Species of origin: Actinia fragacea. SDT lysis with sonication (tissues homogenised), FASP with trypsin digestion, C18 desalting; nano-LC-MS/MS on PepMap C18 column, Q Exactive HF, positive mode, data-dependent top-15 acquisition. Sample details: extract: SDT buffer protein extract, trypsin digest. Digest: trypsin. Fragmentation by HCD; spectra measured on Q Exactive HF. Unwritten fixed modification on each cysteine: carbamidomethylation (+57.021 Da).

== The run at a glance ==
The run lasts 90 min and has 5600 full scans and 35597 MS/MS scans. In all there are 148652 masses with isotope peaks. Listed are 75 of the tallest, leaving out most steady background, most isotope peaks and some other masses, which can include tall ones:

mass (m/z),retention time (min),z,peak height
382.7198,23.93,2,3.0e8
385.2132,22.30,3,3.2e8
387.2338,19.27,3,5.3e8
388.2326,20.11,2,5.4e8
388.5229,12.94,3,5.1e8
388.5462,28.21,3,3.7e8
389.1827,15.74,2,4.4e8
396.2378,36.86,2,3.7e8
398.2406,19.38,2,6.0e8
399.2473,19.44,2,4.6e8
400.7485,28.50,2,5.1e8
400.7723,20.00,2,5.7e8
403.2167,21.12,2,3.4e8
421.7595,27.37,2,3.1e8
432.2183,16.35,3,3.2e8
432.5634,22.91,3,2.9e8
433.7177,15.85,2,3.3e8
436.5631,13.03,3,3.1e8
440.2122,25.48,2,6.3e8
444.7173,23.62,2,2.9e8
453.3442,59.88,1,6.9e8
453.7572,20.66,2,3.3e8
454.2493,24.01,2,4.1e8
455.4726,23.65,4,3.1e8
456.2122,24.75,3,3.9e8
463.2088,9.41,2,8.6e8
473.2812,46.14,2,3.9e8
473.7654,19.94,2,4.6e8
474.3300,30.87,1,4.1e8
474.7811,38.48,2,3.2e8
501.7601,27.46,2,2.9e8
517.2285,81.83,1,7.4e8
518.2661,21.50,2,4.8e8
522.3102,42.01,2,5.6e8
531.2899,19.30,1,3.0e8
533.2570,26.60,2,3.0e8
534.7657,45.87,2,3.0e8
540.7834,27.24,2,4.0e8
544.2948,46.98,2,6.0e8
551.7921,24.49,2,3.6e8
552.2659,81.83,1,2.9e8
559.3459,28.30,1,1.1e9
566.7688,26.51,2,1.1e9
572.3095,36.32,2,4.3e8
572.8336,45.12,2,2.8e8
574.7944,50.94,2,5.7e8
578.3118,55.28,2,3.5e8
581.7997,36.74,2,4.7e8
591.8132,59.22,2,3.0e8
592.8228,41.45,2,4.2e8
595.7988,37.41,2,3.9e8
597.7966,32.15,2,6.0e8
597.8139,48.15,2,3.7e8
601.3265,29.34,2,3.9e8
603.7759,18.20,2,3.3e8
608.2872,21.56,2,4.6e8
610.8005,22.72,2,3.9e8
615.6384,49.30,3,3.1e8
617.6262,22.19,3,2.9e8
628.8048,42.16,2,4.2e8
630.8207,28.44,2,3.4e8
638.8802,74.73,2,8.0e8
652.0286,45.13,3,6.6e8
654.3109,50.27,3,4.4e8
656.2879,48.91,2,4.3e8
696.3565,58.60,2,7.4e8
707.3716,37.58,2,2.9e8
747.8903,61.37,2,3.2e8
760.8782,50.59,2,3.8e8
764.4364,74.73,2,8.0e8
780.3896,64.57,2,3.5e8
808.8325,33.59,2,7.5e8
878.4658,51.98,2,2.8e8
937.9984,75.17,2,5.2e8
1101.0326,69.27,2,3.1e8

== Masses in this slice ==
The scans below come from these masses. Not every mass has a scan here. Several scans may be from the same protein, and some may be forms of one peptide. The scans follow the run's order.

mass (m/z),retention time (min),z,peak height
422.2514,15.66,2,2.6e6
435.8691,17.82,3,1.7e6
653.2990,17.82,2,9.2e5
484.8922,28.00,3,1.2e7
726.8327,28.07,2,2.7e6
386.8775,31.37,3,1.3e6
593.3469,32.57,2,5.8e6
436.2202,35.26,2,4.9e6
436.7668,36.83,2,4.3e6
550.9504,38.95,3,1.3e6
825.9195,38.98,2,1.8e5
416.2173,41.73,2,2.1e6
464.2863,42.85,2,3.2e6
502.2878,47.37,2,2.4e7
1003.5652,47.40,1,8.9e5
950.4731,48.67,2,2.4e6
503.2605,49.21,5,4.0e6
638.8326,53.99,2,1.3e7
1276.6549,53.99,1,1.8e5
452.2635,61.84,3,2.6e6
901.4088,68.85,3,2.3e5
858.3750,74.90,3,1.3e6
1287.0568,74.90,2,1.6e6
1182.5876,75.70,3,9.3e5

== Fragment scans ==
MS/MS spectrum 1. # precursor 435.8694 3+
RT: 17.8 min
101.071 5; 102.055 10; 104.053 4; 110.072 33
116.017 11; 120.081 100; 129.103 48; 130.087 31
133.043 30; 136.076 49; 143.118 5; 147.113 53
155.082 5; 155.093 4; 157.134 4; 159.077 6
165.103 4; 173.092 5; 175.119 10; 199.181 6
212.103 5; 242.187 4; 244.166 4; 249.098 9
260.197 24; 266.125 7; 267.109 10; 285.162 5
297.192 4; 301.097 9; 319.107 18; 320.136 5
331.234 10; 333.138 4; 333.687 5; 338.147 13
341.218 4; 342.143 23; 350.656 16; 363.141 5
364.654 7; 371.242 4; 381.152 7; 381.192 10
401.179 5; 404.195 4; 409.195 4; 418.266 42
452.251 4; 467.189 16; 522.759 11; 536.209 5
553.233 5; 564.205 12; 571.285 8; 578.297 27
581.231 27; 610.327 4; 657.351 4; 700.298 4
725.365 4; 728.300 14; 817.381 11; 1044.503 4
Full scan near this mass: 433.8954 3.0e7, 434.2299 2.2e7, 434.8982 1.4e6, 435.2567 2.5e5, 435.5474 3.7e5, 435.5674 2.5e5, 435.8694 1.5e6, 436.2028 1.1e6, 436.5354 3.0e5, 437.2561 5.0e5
Rank 1: AEHENFCSAIK (0.99)
Source protein: Myotrophin-like (LOC116294760, A0A6P8HS28, Actinia tenebrosa)
Assignments: immonium E 102.055, immonium H 110.072, immonium F 120.081, y1-18 129.103, y1-17 130.087, immonium C(cam) 133.043, y1 147.113, SA internal 159.077, a2 173.092, y2-18 242.187, EH-18 internal 249.098, y2 260.197, EH internal 267.109, CSA-18 internal 301.097, CSA internal 319.107, b3-18 320.136, y3 331.234, b3 338.147, HEN-18 internal 363.141, b6(2+) 364.654, HEN internal 381.152, y4 418.266, b4 467.189, a5 553.233, b5-17 564.205, y5 578.297, b5 581.231, y6 725.365, b6 728.300

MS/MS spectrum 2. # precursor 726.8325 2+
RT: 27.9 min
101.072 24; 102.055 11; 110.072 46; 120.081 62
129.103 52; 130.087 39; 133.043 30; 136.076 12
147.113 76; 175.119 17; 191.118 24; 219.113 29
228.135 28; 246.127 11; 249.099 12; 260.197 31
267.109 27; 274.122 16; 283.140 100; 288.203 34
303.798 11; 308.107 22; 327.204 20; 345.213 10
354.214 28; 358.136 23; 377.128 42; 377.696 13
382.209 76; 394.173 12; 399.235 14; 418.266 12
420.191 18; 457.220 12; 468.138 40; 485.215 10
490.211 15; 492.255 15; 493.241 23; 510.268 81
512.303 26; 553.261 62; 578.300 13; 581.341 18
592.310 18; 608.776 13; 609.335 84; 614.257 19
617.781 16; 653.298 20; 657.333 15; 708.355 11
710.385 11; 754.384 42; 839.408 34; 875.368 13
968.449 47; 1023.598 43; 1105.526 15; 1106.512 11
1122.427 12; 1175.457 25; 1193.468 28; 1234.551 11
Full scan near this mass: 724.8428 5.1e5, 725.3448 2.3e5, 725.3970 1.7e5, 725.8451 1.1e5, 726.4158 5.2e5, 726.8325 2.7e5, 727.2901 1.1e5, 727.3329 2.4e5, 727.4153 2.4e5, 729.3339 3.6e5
Compared with scan 1, this peptide measures about 147.06 Da heavier. The peaks in common include scan 1's y1, y2, y4 and y5. Moved by the same mass: scan 1's b3 to 485.215 (b4 here), b4 to 614.257 (b5 here), b6 to 875.368 (b7 here).
Rank 1: FAEHENFCSAIK (0.99)
Source protein: Myotrophin-like (LOC116294760, A0A6P8HS28, Actinia tenebrosa)
Assignments: immonium E 102.055, immonium H 110.072, immonium F 120.081, y1-18 129.103, y1-17 130.087, immonium C(cam) 133.043, y1 147.113, a2 191.118, b2 219.113, y2 260.197, y4 418.266, a4 457.220, b4 485.215, y9(2+) 553.261, y5 578.300, y10-18(2+) 608.776, b5 614.257, y10(2+) 617.781, y11(2+) 653.298, y7 839.408, b7 875.368, y8 968.449, b9 1122.427, b10-18 1175.457, b10 1193.468, y10 1234.551

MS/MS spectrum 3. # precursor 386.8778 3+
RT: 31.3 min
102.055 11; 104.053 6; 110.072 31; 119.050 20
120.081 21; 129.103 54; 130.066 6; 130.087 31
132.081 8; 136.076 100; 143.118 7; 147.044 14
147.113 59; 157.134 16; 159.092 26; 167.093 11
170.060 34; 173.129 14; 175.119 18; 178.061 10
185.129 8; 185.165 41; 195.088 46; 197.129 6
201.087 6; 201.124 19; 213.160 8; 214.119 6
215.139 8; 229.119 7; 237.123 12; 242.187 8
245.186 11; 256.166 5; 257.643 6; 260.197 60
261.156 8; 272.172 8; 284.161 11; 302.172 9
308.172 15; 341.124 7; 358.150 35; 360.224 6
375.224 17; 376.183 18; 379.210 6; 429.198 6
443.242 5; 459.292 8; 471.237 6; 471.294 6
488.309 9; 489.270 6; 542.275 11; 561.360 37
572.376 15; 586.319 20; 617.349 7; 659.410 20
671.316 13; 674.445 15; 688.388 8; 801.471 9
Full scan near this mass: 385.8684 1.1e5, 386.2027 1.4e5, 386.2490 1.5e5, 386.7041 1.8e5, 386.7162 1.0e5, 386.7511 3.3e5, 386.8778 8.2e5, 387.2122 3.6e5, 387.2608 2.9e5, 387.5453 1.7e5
Rank 1: YGHIAEIDLK (0.99)
Source protein: Serine/arginine-rich splicing factor 1B-like (LOC116287873, A0A6P8HD20, Actinia tenebrosa)
Assignments: immonium E 102.055, immonium H 110.072, y1-18 129.103, y1-17 130.087, immonium Y 136.076, y1 147.113, y2-18 242.187, y2 260.197, GHI internal 308.172, b3 358.150, y3 375.224, GHIA internal 379.210, AEID internal 429.198, a4 443.242, b4 471.237, y4 488.309, y9-18(2+) 489.270, b5 542.275, y5 617.349, b6 671.316, y6 688.388, y7 801.471

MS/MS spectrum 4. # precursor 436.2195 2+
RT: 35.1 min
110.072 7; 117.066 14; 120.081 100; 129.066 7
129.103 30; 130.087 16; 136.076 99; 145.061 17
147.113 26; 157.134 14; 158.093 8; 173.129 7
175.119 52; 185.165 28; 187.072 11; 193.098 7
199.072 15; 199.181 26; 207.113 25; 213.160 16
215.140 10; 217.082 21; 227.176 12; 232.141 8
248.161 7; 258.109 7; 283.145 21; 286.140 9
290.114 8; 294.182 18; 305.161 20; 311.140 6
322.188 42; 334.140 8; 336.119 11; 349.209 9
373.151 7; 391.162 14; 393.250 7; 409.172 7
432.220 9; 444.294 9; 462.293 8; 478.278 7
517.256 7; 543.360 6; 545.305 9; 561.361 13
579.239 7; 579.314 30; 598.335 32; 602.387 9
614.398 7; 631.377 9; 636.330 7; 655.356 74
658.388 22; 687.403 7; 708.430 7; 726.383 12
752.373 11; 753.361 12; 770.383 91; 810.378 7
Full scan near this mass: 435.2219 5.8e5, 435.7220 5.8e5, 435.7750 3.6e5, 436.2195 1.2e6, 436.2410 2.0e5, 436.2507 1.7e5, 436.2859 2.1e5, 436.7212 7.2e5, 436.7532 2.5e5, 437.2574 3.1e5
Rank 1: unidentified

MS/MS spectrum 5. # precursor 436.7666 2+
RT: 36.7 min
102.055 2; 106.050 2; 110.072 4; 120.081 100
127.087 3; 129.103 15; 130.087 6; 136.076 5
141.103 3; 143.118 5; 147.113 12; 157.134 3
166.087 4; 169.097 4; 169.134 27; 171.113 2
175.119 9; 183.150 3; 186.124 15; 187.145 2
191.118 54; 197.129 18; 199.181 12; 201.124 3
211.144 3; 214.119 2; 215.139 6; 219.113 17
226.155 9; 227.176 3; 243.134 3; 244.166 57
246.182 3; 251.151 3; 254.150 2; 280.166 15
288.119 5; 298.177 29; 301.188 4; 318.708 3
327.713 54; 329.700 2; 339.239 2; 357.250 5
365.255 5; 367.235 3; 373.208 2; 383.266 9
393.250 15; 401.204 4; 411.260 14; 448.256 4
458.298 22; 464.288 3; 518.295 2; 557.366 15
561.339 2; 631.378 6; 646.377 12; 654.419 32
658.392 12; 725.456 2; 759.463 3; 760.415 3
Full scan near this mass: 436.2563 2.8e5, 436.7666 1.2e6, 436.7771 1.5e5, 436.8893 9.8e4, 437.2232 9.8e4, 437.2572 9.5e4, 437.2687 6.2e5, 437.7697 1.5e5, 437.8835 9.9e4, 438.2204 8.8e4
Rank 1: FAPVTIPK (0.99)
Source protein: Endothelin-converting enzyme 1-like (LOC116299037, A0A6P8I6D8, Actinia tenebrosa)
Assignments: immonium F 120.081, y1-18 129.103, y1-17 130.087, AP-28 internal 141.103, y1 147.113, AP internal 169.097, PV-28 internal 169.134, IP-28 internal 183.150, TI-28 internal 187.145, a2 191.118, PV internal 197.129, VT internal 201.124, IP internal 211.144, TI internal 215.139, b2 219.113, y2-18 226.155, y2 244.166, PVT-18 internal 280.166, PVT internal 298.177, y6-18(2+) 318.708, y6(2+) 327.713, y3-18 339.239, y3 357.250, PVTI internal 411.260, y4 458.298, y5 557.366, y6 654.419, y7 725.456

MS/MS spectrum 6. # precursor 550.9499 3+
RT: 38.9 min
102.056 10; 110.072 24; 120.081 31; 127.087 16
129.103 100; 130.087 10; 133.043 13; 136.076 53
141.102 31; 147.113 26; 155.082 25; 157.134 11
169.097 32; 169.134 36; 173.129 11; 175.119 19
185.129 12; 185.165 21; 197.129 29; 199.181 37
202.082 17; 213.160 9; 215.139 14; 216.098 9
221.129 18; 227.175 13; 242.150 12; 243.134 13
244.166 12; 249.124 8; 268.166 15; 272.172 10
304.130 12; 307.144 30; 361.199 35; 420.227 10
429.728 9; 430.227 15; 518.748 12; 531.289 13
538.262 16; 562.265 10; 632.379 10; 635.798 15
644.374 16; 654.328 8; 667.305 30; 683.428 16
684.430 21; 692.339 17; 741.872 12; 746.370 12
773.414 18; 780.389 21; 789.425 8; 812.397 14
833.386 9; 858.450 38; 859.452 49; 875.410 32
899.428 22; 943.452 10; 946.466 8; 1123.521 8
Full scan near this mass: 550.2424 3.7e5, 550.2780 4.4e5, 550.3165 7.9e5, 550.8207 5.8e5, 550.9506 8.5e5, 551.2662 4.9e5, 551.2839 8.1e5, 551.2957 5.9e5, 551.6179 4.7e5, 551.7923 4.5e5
Rank 1: APVIFSHSSAYALCK (0.99)
Source protein: Dipeptidase (LOC116300606, A0A6P8IF70, Actinia tenebrosa)
Assignments: immonium H 110.072, immonium F 120.081, y1-18 129.103, y1-17 130.087, immonium C(cam) 133.043, immonium Y 136.076, a2 141.102, y1 147.113, b2 169.097, b3 268.166, y2 307.144, y3 420.227, y9(2+) 518.748, y10(2+) 562.265, y11(2+) 635.798, y5 654.328, y12(2+) 692.339, y13(2+) 741.872, y7 812.397, y8 899.428, y10 1123.521

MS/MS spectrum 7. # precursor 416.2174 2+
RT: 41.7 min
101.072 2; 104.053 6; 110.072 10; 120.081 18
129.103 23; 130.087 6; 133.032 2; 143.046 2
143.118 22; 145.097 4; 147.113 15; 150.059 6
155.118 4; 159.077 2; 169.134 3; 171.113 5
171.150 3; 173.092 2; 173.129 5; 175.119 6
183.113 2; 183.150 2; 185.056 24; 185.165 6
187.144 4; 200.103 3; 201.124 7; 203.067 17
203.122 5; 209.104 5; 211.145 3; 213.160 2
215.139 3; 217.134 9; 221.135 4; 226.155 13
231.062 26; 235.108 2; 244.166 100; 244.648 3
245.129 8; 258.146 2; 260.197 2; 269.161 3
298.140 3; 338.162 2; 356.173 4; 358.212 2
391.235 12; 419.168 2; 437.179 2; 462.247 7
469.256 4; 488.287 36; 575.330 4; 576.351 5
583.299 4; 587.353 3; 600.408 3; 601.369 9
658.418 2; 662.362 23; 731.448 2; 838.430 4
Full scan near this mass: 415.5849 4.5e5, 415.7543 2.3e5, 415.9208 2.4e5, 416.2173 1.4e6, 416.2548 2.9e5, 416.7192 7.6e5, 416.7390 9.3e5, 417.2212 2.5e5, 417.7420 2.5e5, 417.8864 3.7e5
Rank 1: unidentified

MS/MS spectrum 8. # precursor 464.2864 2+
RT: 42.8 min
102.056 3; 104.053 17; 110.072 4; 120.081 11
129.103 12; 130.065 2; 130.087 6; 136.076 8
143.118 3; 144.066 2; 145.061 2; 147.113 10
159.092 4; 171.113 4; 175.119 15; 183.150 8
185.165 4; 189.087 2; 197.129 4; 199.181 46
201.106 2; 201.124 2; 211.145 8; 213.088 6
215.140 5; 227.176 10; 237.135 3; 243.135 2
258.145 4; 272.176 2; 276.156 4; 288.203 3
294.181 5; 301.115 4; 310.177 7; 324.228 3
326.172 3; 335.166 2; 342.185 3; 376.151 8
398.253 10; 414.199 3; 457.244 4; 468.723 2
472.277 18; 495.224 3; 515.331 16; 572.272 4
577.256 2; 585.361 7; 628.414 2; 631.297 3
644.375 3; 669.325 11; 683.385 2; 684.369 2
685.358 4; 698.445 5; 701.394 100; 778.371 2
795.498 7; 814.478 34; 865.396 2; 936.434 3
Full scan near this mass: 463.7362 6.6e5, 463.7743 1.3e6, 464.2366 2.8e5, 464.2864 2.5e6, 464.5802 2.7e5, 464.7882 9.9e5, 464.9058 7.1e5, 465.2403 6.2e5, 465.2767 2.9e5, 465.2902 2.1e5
Rank 1: ILGENLIR (0.99)
Source protein: Dipeptidase (LOC116300606, A0A6P8IF70, Actinia tenebrosa)
Assignments: immonium E 102.056, LG-28 internal 143.118, LG internal 171.113, y1 175.119, a2 199.181, b2 227.176, y2 288.203, GEN internal 301.115, LGEN internal 414.199, y4 515.331, y5 644.375, y6-18 683.385, y6-17 684.369, y6 701.394, y7 814.478

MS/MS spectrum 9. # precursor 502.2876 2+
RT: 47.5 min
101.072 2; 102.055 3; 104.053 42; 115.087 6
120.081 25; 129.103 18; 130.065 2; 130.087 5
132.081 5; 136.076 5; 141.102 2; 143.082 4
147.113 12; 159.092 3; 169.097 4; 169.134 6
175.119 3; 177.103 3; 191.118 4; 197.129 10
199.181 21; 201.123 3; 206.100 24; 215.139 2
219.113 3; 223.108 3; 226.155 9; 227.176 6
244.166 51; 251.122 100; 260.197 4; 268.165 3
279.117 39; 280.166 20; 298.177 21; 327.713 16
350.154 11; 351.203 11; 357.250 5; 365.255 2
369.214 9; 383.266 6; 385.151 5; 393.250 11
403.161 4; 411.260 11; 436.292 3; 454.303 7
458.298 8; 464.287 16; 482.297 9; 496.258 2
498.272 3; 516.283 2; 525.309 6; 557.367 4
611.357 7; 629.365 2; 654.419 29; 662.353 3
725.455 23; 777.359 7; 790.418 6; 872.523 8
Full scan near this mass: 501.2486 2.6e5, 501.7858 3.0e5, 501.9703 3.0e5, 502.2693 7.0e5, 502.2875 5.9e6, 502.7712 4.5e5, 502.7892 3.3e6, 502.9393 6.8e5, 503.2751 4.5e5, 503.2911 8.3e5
Compared with scan 5, the neutral mass is about 131.04 Da heavier. Shared peaks include that scan's y1, y2, y3, y4, y5, y6, y6(2+) and y7. Moved by the same mass: that scan's b2 to 350.154 (b3 here).
Rank 1: MFAPVTIPK (0.99)
Source protein: Endothelin-converting enzyme 1-like (LOC116299037, A0A6P8I6D8, Actinia tenebrosa)
Assignments: immonium M 104.053, immonium F 120.081, y1-18 129.103, y1-17 130.087, AP-28 internal 141.102, y1 147.113, AP internal 169.097, PV-28 internal 169.134, FA-28 internal 191.118, PV internal 197.129, VT internal 201.123, TI internal 215.139, FA internal 219.113, y2-18 226.155, y2 244.166, a2 251.122, APV internal 268.165, b2 279.117, PVT-18 internal 280.166, PVT internal 298.177, y6(2+) 327.713, b3 350.154, y3 357.250, APVT internal 369.214, PVTI internal 411.260, y4 458.298, y5 557.367, y6 654.419, y7 725.455, y8 872.523

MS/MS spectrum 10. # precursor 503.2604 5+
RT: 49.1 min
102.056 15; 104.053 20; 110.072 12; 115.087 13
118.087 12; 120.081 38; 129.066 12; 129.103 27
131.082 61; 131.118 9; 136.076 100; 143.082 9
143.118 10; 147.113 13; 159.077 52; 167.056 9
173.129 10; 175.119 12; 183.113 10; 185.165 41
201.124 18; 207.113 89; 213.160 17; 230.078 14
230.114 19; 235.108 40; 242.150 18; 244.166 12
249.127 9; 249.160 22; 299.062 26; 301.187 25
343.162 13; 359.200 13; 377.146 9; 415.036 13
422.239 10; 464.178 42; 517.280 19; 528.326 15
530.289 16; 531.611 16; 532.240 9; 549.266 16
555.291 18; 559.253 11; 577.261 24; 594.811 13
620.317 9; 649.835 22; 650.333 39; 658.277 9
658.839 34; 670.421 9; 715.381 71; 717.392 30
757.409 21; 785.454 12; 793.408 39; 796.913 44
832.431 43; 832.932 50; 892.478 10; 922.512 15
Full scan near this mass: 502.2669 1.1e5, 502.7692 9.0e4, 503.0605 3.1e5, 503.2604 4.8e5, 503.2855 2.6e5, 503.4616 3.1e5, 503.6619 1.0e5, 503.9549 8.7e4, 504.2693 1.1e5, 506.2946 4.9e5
Rank 1: SFNDLISAAYIQEHHDQLKGPK selected as M+1 (0.99)
Source protein: Endothelin-converting enzyme 1-like (LOC116299037, A0A6P8I6D8, Actinia tenebrosa)
Assignments: immonium E 102.056, immonium H 110.072, AA-28 internal 115.087, immonium F 120.081, y1-18 129.103, SA-28 internal 131.082, immonium Y 136.076, AA internal 143.082, y1 147.113, SA internal 159.077, IS-28 internal 173.129, IS-18 internal 183.113, IS internal 201.124, a2 207.113, ND internal 230.078, SAA internal 230.114, b2 235.108, IQ internal 242.150, y2 244.166, y3 301.187, NDL internal 343.162, FND internal 377.146, b4 464.178, y9(2+) 530.289, y13(3+) 531.611, a5 549.266, y14(3+) 555.291, b5-18 559.253, b5 577.261, y10(2+) 594.811, y11-18(2+) 649.835, y11-17(2+) 650.333, y11(2+) 658.839, y6 670.421, y12(2+) 715.381, y7 785.454, y13(2+) 796.913, y14(2+) 832.431, y14(2+) M+1 832.932, y8 922.512

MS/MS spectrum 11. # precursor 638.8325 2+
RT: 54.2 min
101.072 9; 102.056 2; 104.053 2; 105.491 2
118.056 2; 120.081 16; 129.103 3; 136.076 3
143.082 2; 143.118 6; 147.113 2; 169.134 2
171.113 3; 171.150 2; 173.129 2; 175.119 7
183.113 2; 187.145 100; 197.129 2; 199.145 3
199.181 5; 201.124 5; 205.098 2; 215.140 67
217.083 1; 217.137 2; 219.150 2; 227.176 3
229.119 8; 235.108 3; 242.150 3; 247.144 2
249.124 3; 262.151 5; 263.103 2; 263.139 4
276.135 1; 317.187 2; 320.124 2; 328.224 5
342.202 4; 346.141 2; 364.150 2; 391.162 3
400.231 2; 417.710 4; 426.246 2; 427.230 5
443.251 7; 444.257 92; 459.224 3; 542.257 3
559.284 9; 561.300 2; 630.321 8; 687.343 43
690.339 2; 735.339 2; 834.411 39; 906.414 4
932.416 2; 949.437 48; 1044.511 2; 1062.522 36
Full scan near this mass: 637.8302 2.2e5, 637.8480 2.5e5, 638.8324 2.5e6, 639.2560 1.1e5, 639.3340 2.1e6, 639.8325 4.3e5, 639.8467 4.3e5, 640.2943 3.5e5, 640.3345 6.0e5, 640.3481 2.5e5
Rank 1: TLLDFGADPTAR (0.99)
Source protein: Myotrophin-like (LOC116294760, A0A6P8HS28, Actinia tenebrosa)
Assignments: immonium F 120.081, y1 175.119, a2 187.145, b2-18 197.129, LL-28 internal 199.181, LD-28 internal 201.124, FG internal 205.098, b2 215.140, LL internal 227.176, LD internal 229.119, DF-28 internal 235.108, DF internal 263.103, FGA internal 276.135, DFG internal 320.124, b3 328.224, LLD internal 342.202, DFGA internal 391.162, y8(2+) 417.710, y4-18 426.246, y4-17 427.230, b4 443.251, y4 444.257, y5-17 542.257, y5 559.284, y6 630.321, y7 687.343, y8 834.411, y9-17 932.416, y9 949.437, y10-18 1044.511, y10 1062.522

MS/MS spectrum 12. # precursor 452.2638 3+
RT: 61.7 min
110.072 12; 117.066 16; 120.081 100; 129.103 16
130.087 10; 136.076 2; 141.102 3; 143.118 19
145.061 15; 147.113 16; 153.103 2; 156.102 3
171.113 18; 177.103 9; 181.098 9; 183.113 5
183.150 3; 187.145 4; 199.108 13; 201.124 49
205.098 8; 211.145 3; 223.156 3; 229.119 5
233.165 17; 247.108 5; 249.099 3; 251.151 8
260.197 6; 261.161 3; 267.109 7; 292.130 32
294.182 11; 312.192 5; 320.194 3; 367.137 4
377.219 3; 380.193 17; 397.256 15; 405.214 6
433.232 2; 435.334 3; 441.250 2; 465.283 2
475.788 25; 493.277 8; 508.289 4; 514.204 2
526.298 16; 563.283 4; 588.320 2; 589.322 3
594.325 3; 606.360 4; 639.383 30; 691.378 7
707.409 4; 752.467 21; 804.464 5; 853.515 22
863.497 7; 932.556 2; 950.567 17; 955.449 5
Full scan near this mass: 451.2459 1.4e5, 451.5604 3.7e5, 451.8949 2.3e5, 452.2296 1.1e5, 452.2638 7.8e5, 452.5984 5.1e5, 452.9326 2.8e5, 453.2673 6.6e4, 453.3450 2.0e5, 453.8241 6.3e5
Rank 1: SGFLPTIIEHLK (0.99)
Source protein: Myotrophin-like (LOC116294760, A0A6P8HS28, Actinia tenebrosa)
Assignments: immonium H 110.072, a2 117.066, immonium F 120.081, y1-18 129.103, y1-17 130.087, b2 145.061, y1 147.113, PT-28 internal 171.113, GF-28 internal 177.103, PT-18 internal 181.098, LP-28 internal 183.150, PT internal 199.108, GF internal 205.098, LP internal 211.145, HL-28 internal 223.156, FL-28 internal 233.165, EH-18 internal 249.099, HL internal 251.151, y2 260.197, FL internal 261.161, EH internal 267.109, b3 292.130, LPT-18 internal 294.182, LPT internal 312.192, y5(2+) 320.194, a4 377.219, IEH internal 380.193, y3 397.256, b4 405.214, y8(2+) 475.788, IIEH internal 493.277, y4-18 508.289, y4 526.298, y5 639.383, PTIIEH internal 691.378, y6 752.467, y7 853.515, y8-18 932.556, y8 950.567

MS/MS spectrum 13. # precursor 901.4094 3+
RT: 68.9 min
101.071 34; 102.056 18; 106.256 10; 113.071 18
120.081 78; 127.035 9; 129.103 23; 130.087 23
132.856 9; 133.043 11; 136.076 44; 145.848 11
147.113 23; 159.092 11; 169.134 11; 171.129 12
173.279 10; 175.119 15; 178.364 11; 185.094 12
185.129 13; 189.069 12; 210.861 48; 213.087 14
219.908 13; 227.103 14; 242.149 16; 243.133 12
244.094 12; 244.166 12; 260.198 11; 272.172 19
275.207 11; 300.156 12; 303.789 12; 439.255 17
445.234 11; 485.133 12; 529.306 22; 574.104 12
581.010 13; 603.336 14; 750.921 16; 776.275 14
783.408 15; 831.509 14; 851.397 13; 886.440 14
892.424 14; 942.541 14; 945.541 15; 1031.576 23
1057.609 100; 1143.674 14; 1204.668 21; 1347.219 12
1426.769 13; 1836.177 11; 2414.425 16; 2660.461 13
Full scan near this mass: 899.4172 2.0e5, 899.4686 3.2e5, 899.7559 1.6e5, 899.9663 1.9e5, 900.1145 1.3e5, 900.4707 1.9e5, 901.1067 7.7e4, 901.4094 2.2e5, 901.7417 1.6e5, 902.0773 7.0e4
Rank 1: SPDDESYVDCAEEFPEIQAMIKK selected as M+1 (0.90)
Source protein: Myotrophin-like (LOC116294760, A0A6P8HS28, Actinia tenebrosa)
Assignments: immonium Q 101.071, immonium E 102.056, immonium F 120.081, y1-18 129.103, y1-17 130.087, immonium C(cam) 133.043, immonium Y 136.076, y1 147.113, b2 185.094, y2 275.207, y9(2+) 529.306, b7-18 776.275, y7 831.509, y8-18 942.541, y9 1057.609, y10 1204.668

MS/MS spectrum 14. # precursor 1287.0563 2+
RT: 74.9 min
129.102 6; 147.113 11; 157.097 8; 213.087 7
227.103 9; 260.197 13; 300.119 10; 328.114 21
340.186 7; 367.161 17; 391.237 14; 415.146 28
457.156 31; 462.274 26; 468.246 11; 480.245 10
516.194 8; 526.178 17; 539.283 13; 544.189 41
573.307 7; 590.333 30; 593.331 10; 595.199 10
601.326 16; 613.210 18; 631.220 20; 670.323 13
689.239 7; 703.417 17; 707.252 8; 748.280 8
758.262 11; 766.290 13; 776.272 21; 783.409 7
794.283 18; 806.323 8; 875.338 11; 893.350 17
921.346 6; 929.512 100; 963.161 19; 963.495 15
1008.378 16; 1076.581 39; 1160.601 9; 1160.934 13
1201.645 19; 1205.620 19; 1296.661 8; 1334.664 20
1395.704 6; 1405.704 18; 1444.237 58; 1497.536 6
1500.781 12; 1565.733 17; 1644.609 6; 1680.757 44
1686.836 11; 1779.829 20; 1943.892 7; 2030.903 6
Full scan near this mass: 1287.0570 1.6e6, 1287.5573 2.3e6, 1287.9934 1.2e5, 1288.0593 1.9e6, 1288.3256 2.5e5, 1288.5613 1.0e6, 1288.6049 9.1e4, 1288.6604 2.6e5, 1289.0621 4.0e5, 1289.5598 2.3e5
Rank 1: SPDDESYVDCAEEFPEIQAMIK (0.99)
Source protein: Myotrophin-like (LOC116294760, A0A6P8HS28, Actinia tenebrosa)
Assignments: y1-18 129.102, y1 147.113, a2 157.097, PD internal 213.087, PE internal 227.103, y2 260.197, b3 300.119, PDD internal 328.114, PEI internal 340.186, y3 391.237, b4 415.146, PDDE internal 457.156, y4 462.274, PEIQ internal 468.246, a5 516.194, b5-18 526.178, PEIQA internal 539.283, b5 544.189, y5-17 573.307, y5 590.333, b6-18 613.210, b6 631.220, PEIQAM internal 670.323, y6 703.417, PDDESY internal 707.252, a7 766.290, b7-18 776.272, b7 794.283, b8-18 875.338, b8 893.350, y8 929.512, b9 1008.378, y9 1076.581, y10 1205.620, y11 1334.664, y12 1405.704, b13 1497.536, y13 1565.733, b14 1644.609, y14 1680.757, y15 1779.829

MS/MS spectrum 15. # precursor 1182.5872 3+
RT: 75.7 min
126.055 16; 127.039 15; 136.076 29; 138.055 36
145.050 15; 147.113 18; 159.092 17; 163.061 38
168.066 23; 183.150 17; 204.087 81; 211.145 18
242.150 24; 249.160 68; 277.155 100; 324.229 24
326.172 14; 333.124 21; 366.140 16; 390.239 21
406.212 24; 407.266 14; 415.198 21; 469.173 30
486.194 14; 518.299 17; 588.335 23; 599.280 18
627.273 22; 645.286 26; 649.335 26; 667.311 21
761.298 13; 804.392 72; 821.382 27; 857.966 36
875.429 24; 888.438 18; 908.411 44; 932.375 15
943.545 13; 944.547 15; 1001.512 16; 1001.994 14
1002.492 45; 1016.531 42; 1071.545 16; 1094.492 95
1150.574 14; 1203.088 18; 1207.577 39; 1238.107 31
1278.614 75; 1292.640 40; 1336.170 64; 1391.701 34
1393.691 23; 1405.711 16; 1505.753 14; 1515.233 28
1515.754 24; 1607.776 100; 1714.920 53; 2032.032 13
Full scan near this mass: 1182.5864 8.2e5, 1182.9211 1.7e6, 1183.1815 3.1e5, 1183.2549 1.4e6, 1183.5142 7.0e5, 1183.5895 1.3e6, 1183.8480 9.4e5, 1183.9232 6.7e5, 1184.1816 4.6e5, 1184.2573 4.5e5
Rank 1: YLLQN[+0.9840]GANPVAEDDTGATPLLIAIWSGDKDCVK (0.45); YLLQNGAN[+0.9840]PVAEDDTGATPLLIAIWSGDKDCVK (0.40)
Source protein: Myotrophin-like (LOC116294760, A0A6P8HS28, Actinia tenebrosa)
Assignments for the leading candidate: immonium Y 136.076, y1 147.113, immonium W 159.092, PL-28 internal 183.150, PL internal 211.145, LQ internal 242.150, a2 249.160, b2 277.155, PLL internal 324.229, b3 390.239, y3 406.212, b4 518.299, y5 649.335, y7 821.382, y15(2+) 857.966, b8 875.429, y8 908.411, b10 1071.545, y9 1094.492, y10 1207.577, y23(2+) 1238.107, y11 1278.614, y25(2+) 1336.170, y12 1391.701, y15 1714.920

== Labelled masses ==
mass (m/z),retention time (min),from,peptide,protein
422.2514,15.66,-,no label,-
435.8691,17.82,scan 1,AEHENFCSAIK,Myotrophin-like (A0A6P8HS28)
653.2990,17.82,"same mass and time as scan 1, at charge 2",AEHENFCSAIK,Myotrophin-like (A0A6P8HS28)
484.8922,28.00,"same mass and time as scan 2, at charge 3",FAEHENFCSAIK,Myotrophin-like (A0A6P8HS28)
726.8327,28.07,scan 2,FAEHENFCSAIK,Myotrophin-like (A0A6P8HS28)
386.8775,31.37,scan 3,YGHIAEIDLK,Serine/arginine-rich splicing factor 1B-like (A0A6P8HD20)
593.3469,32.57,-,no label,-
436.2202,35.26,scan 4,no label,-
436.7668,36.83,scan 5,FAPVTIPK,Endothelin-converting enzyme 1-like (A0A6P8I6D8)
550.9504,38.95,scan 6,APVIFSHSSAYALCK,Dipeptidase (A0A6P8IF70)
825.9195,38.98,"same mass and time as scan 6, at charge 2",APVIFSHSSAYALCK,Dipeptidase (A0A6P8IF70)
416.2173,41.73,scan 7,no label,-
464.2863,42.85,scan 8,ILGENLIR,Dipeptidase (A0A6P8IF70)
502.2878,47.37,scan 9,MFAPVTIPK,Endothelin-converting enzyme 1-like (A0A6P8I6D8)
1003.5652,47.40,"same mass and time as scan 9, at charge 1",MFAPVTIPK,Endothelin-converting enzyme 1-like (A0A6P8I6D8)
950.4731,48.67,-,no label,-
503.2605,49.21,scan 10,SFNDLISAAYIQEHHDQLKGPK selected as M+1,Endothelin-converting enzyme 1-like (A0A6P8I6D8)
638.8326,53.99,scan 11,TLLDFGADPTAR,Myotrophin-like (A0A6P8HS28)
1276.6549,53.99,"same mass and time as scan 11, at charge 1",TLLDFGADPTAR,Myotrophin-like (A0A6P8HS28)
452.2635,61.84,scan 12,SGFLPTIIEHLK,Myotrophin-like (A0A6P8HS28)
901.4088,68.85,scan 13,SPDDESYVDCAEEFPEIQAMIKK selected as M+1,Myotrophin-like (A0A6P8HS28)
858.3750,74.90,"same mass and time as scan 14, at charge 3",SPDDESYVDCAEEFPEIQAMIK,Myotrophin-like (A0A6P8HS28)
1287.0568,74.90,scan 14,SPDDESYVDCAEEFPEIQAMIK,Myotrophin-like (A0A6P8HS28)
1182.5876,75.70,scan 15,YLLQN[+0.9840]GANPVAEDDTGATPLLIAIWSGDKDCVK (site uncertain),Myotrophin-like (A0A6P8HS28)

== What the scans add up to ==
- Scans 1, 2, 11, 12, 13, 14 and 15: 7 peptides of Myotrophin-like (LOC116294760, A0A6P8HS28, Actinia tenebrosa). These scans cover residues 8-31 and 62-129 of its 134 residues.
- Scans 5, 9 and 10: 3 peptides of Endothelin-converting enzyme 1-like (LOC116299037, A0A6P8I6D8, Actinia tenebrosa). These scans cover residues 318-326 and 404-425 of its 747 residues.
- Scans 6 and 8: 2 peptides of Dipeptidase (LOC116300606, A0A6P8IF70, Actinia tenebrosa). These scans cover residues 233-247 and 347-354 of its 410 residues.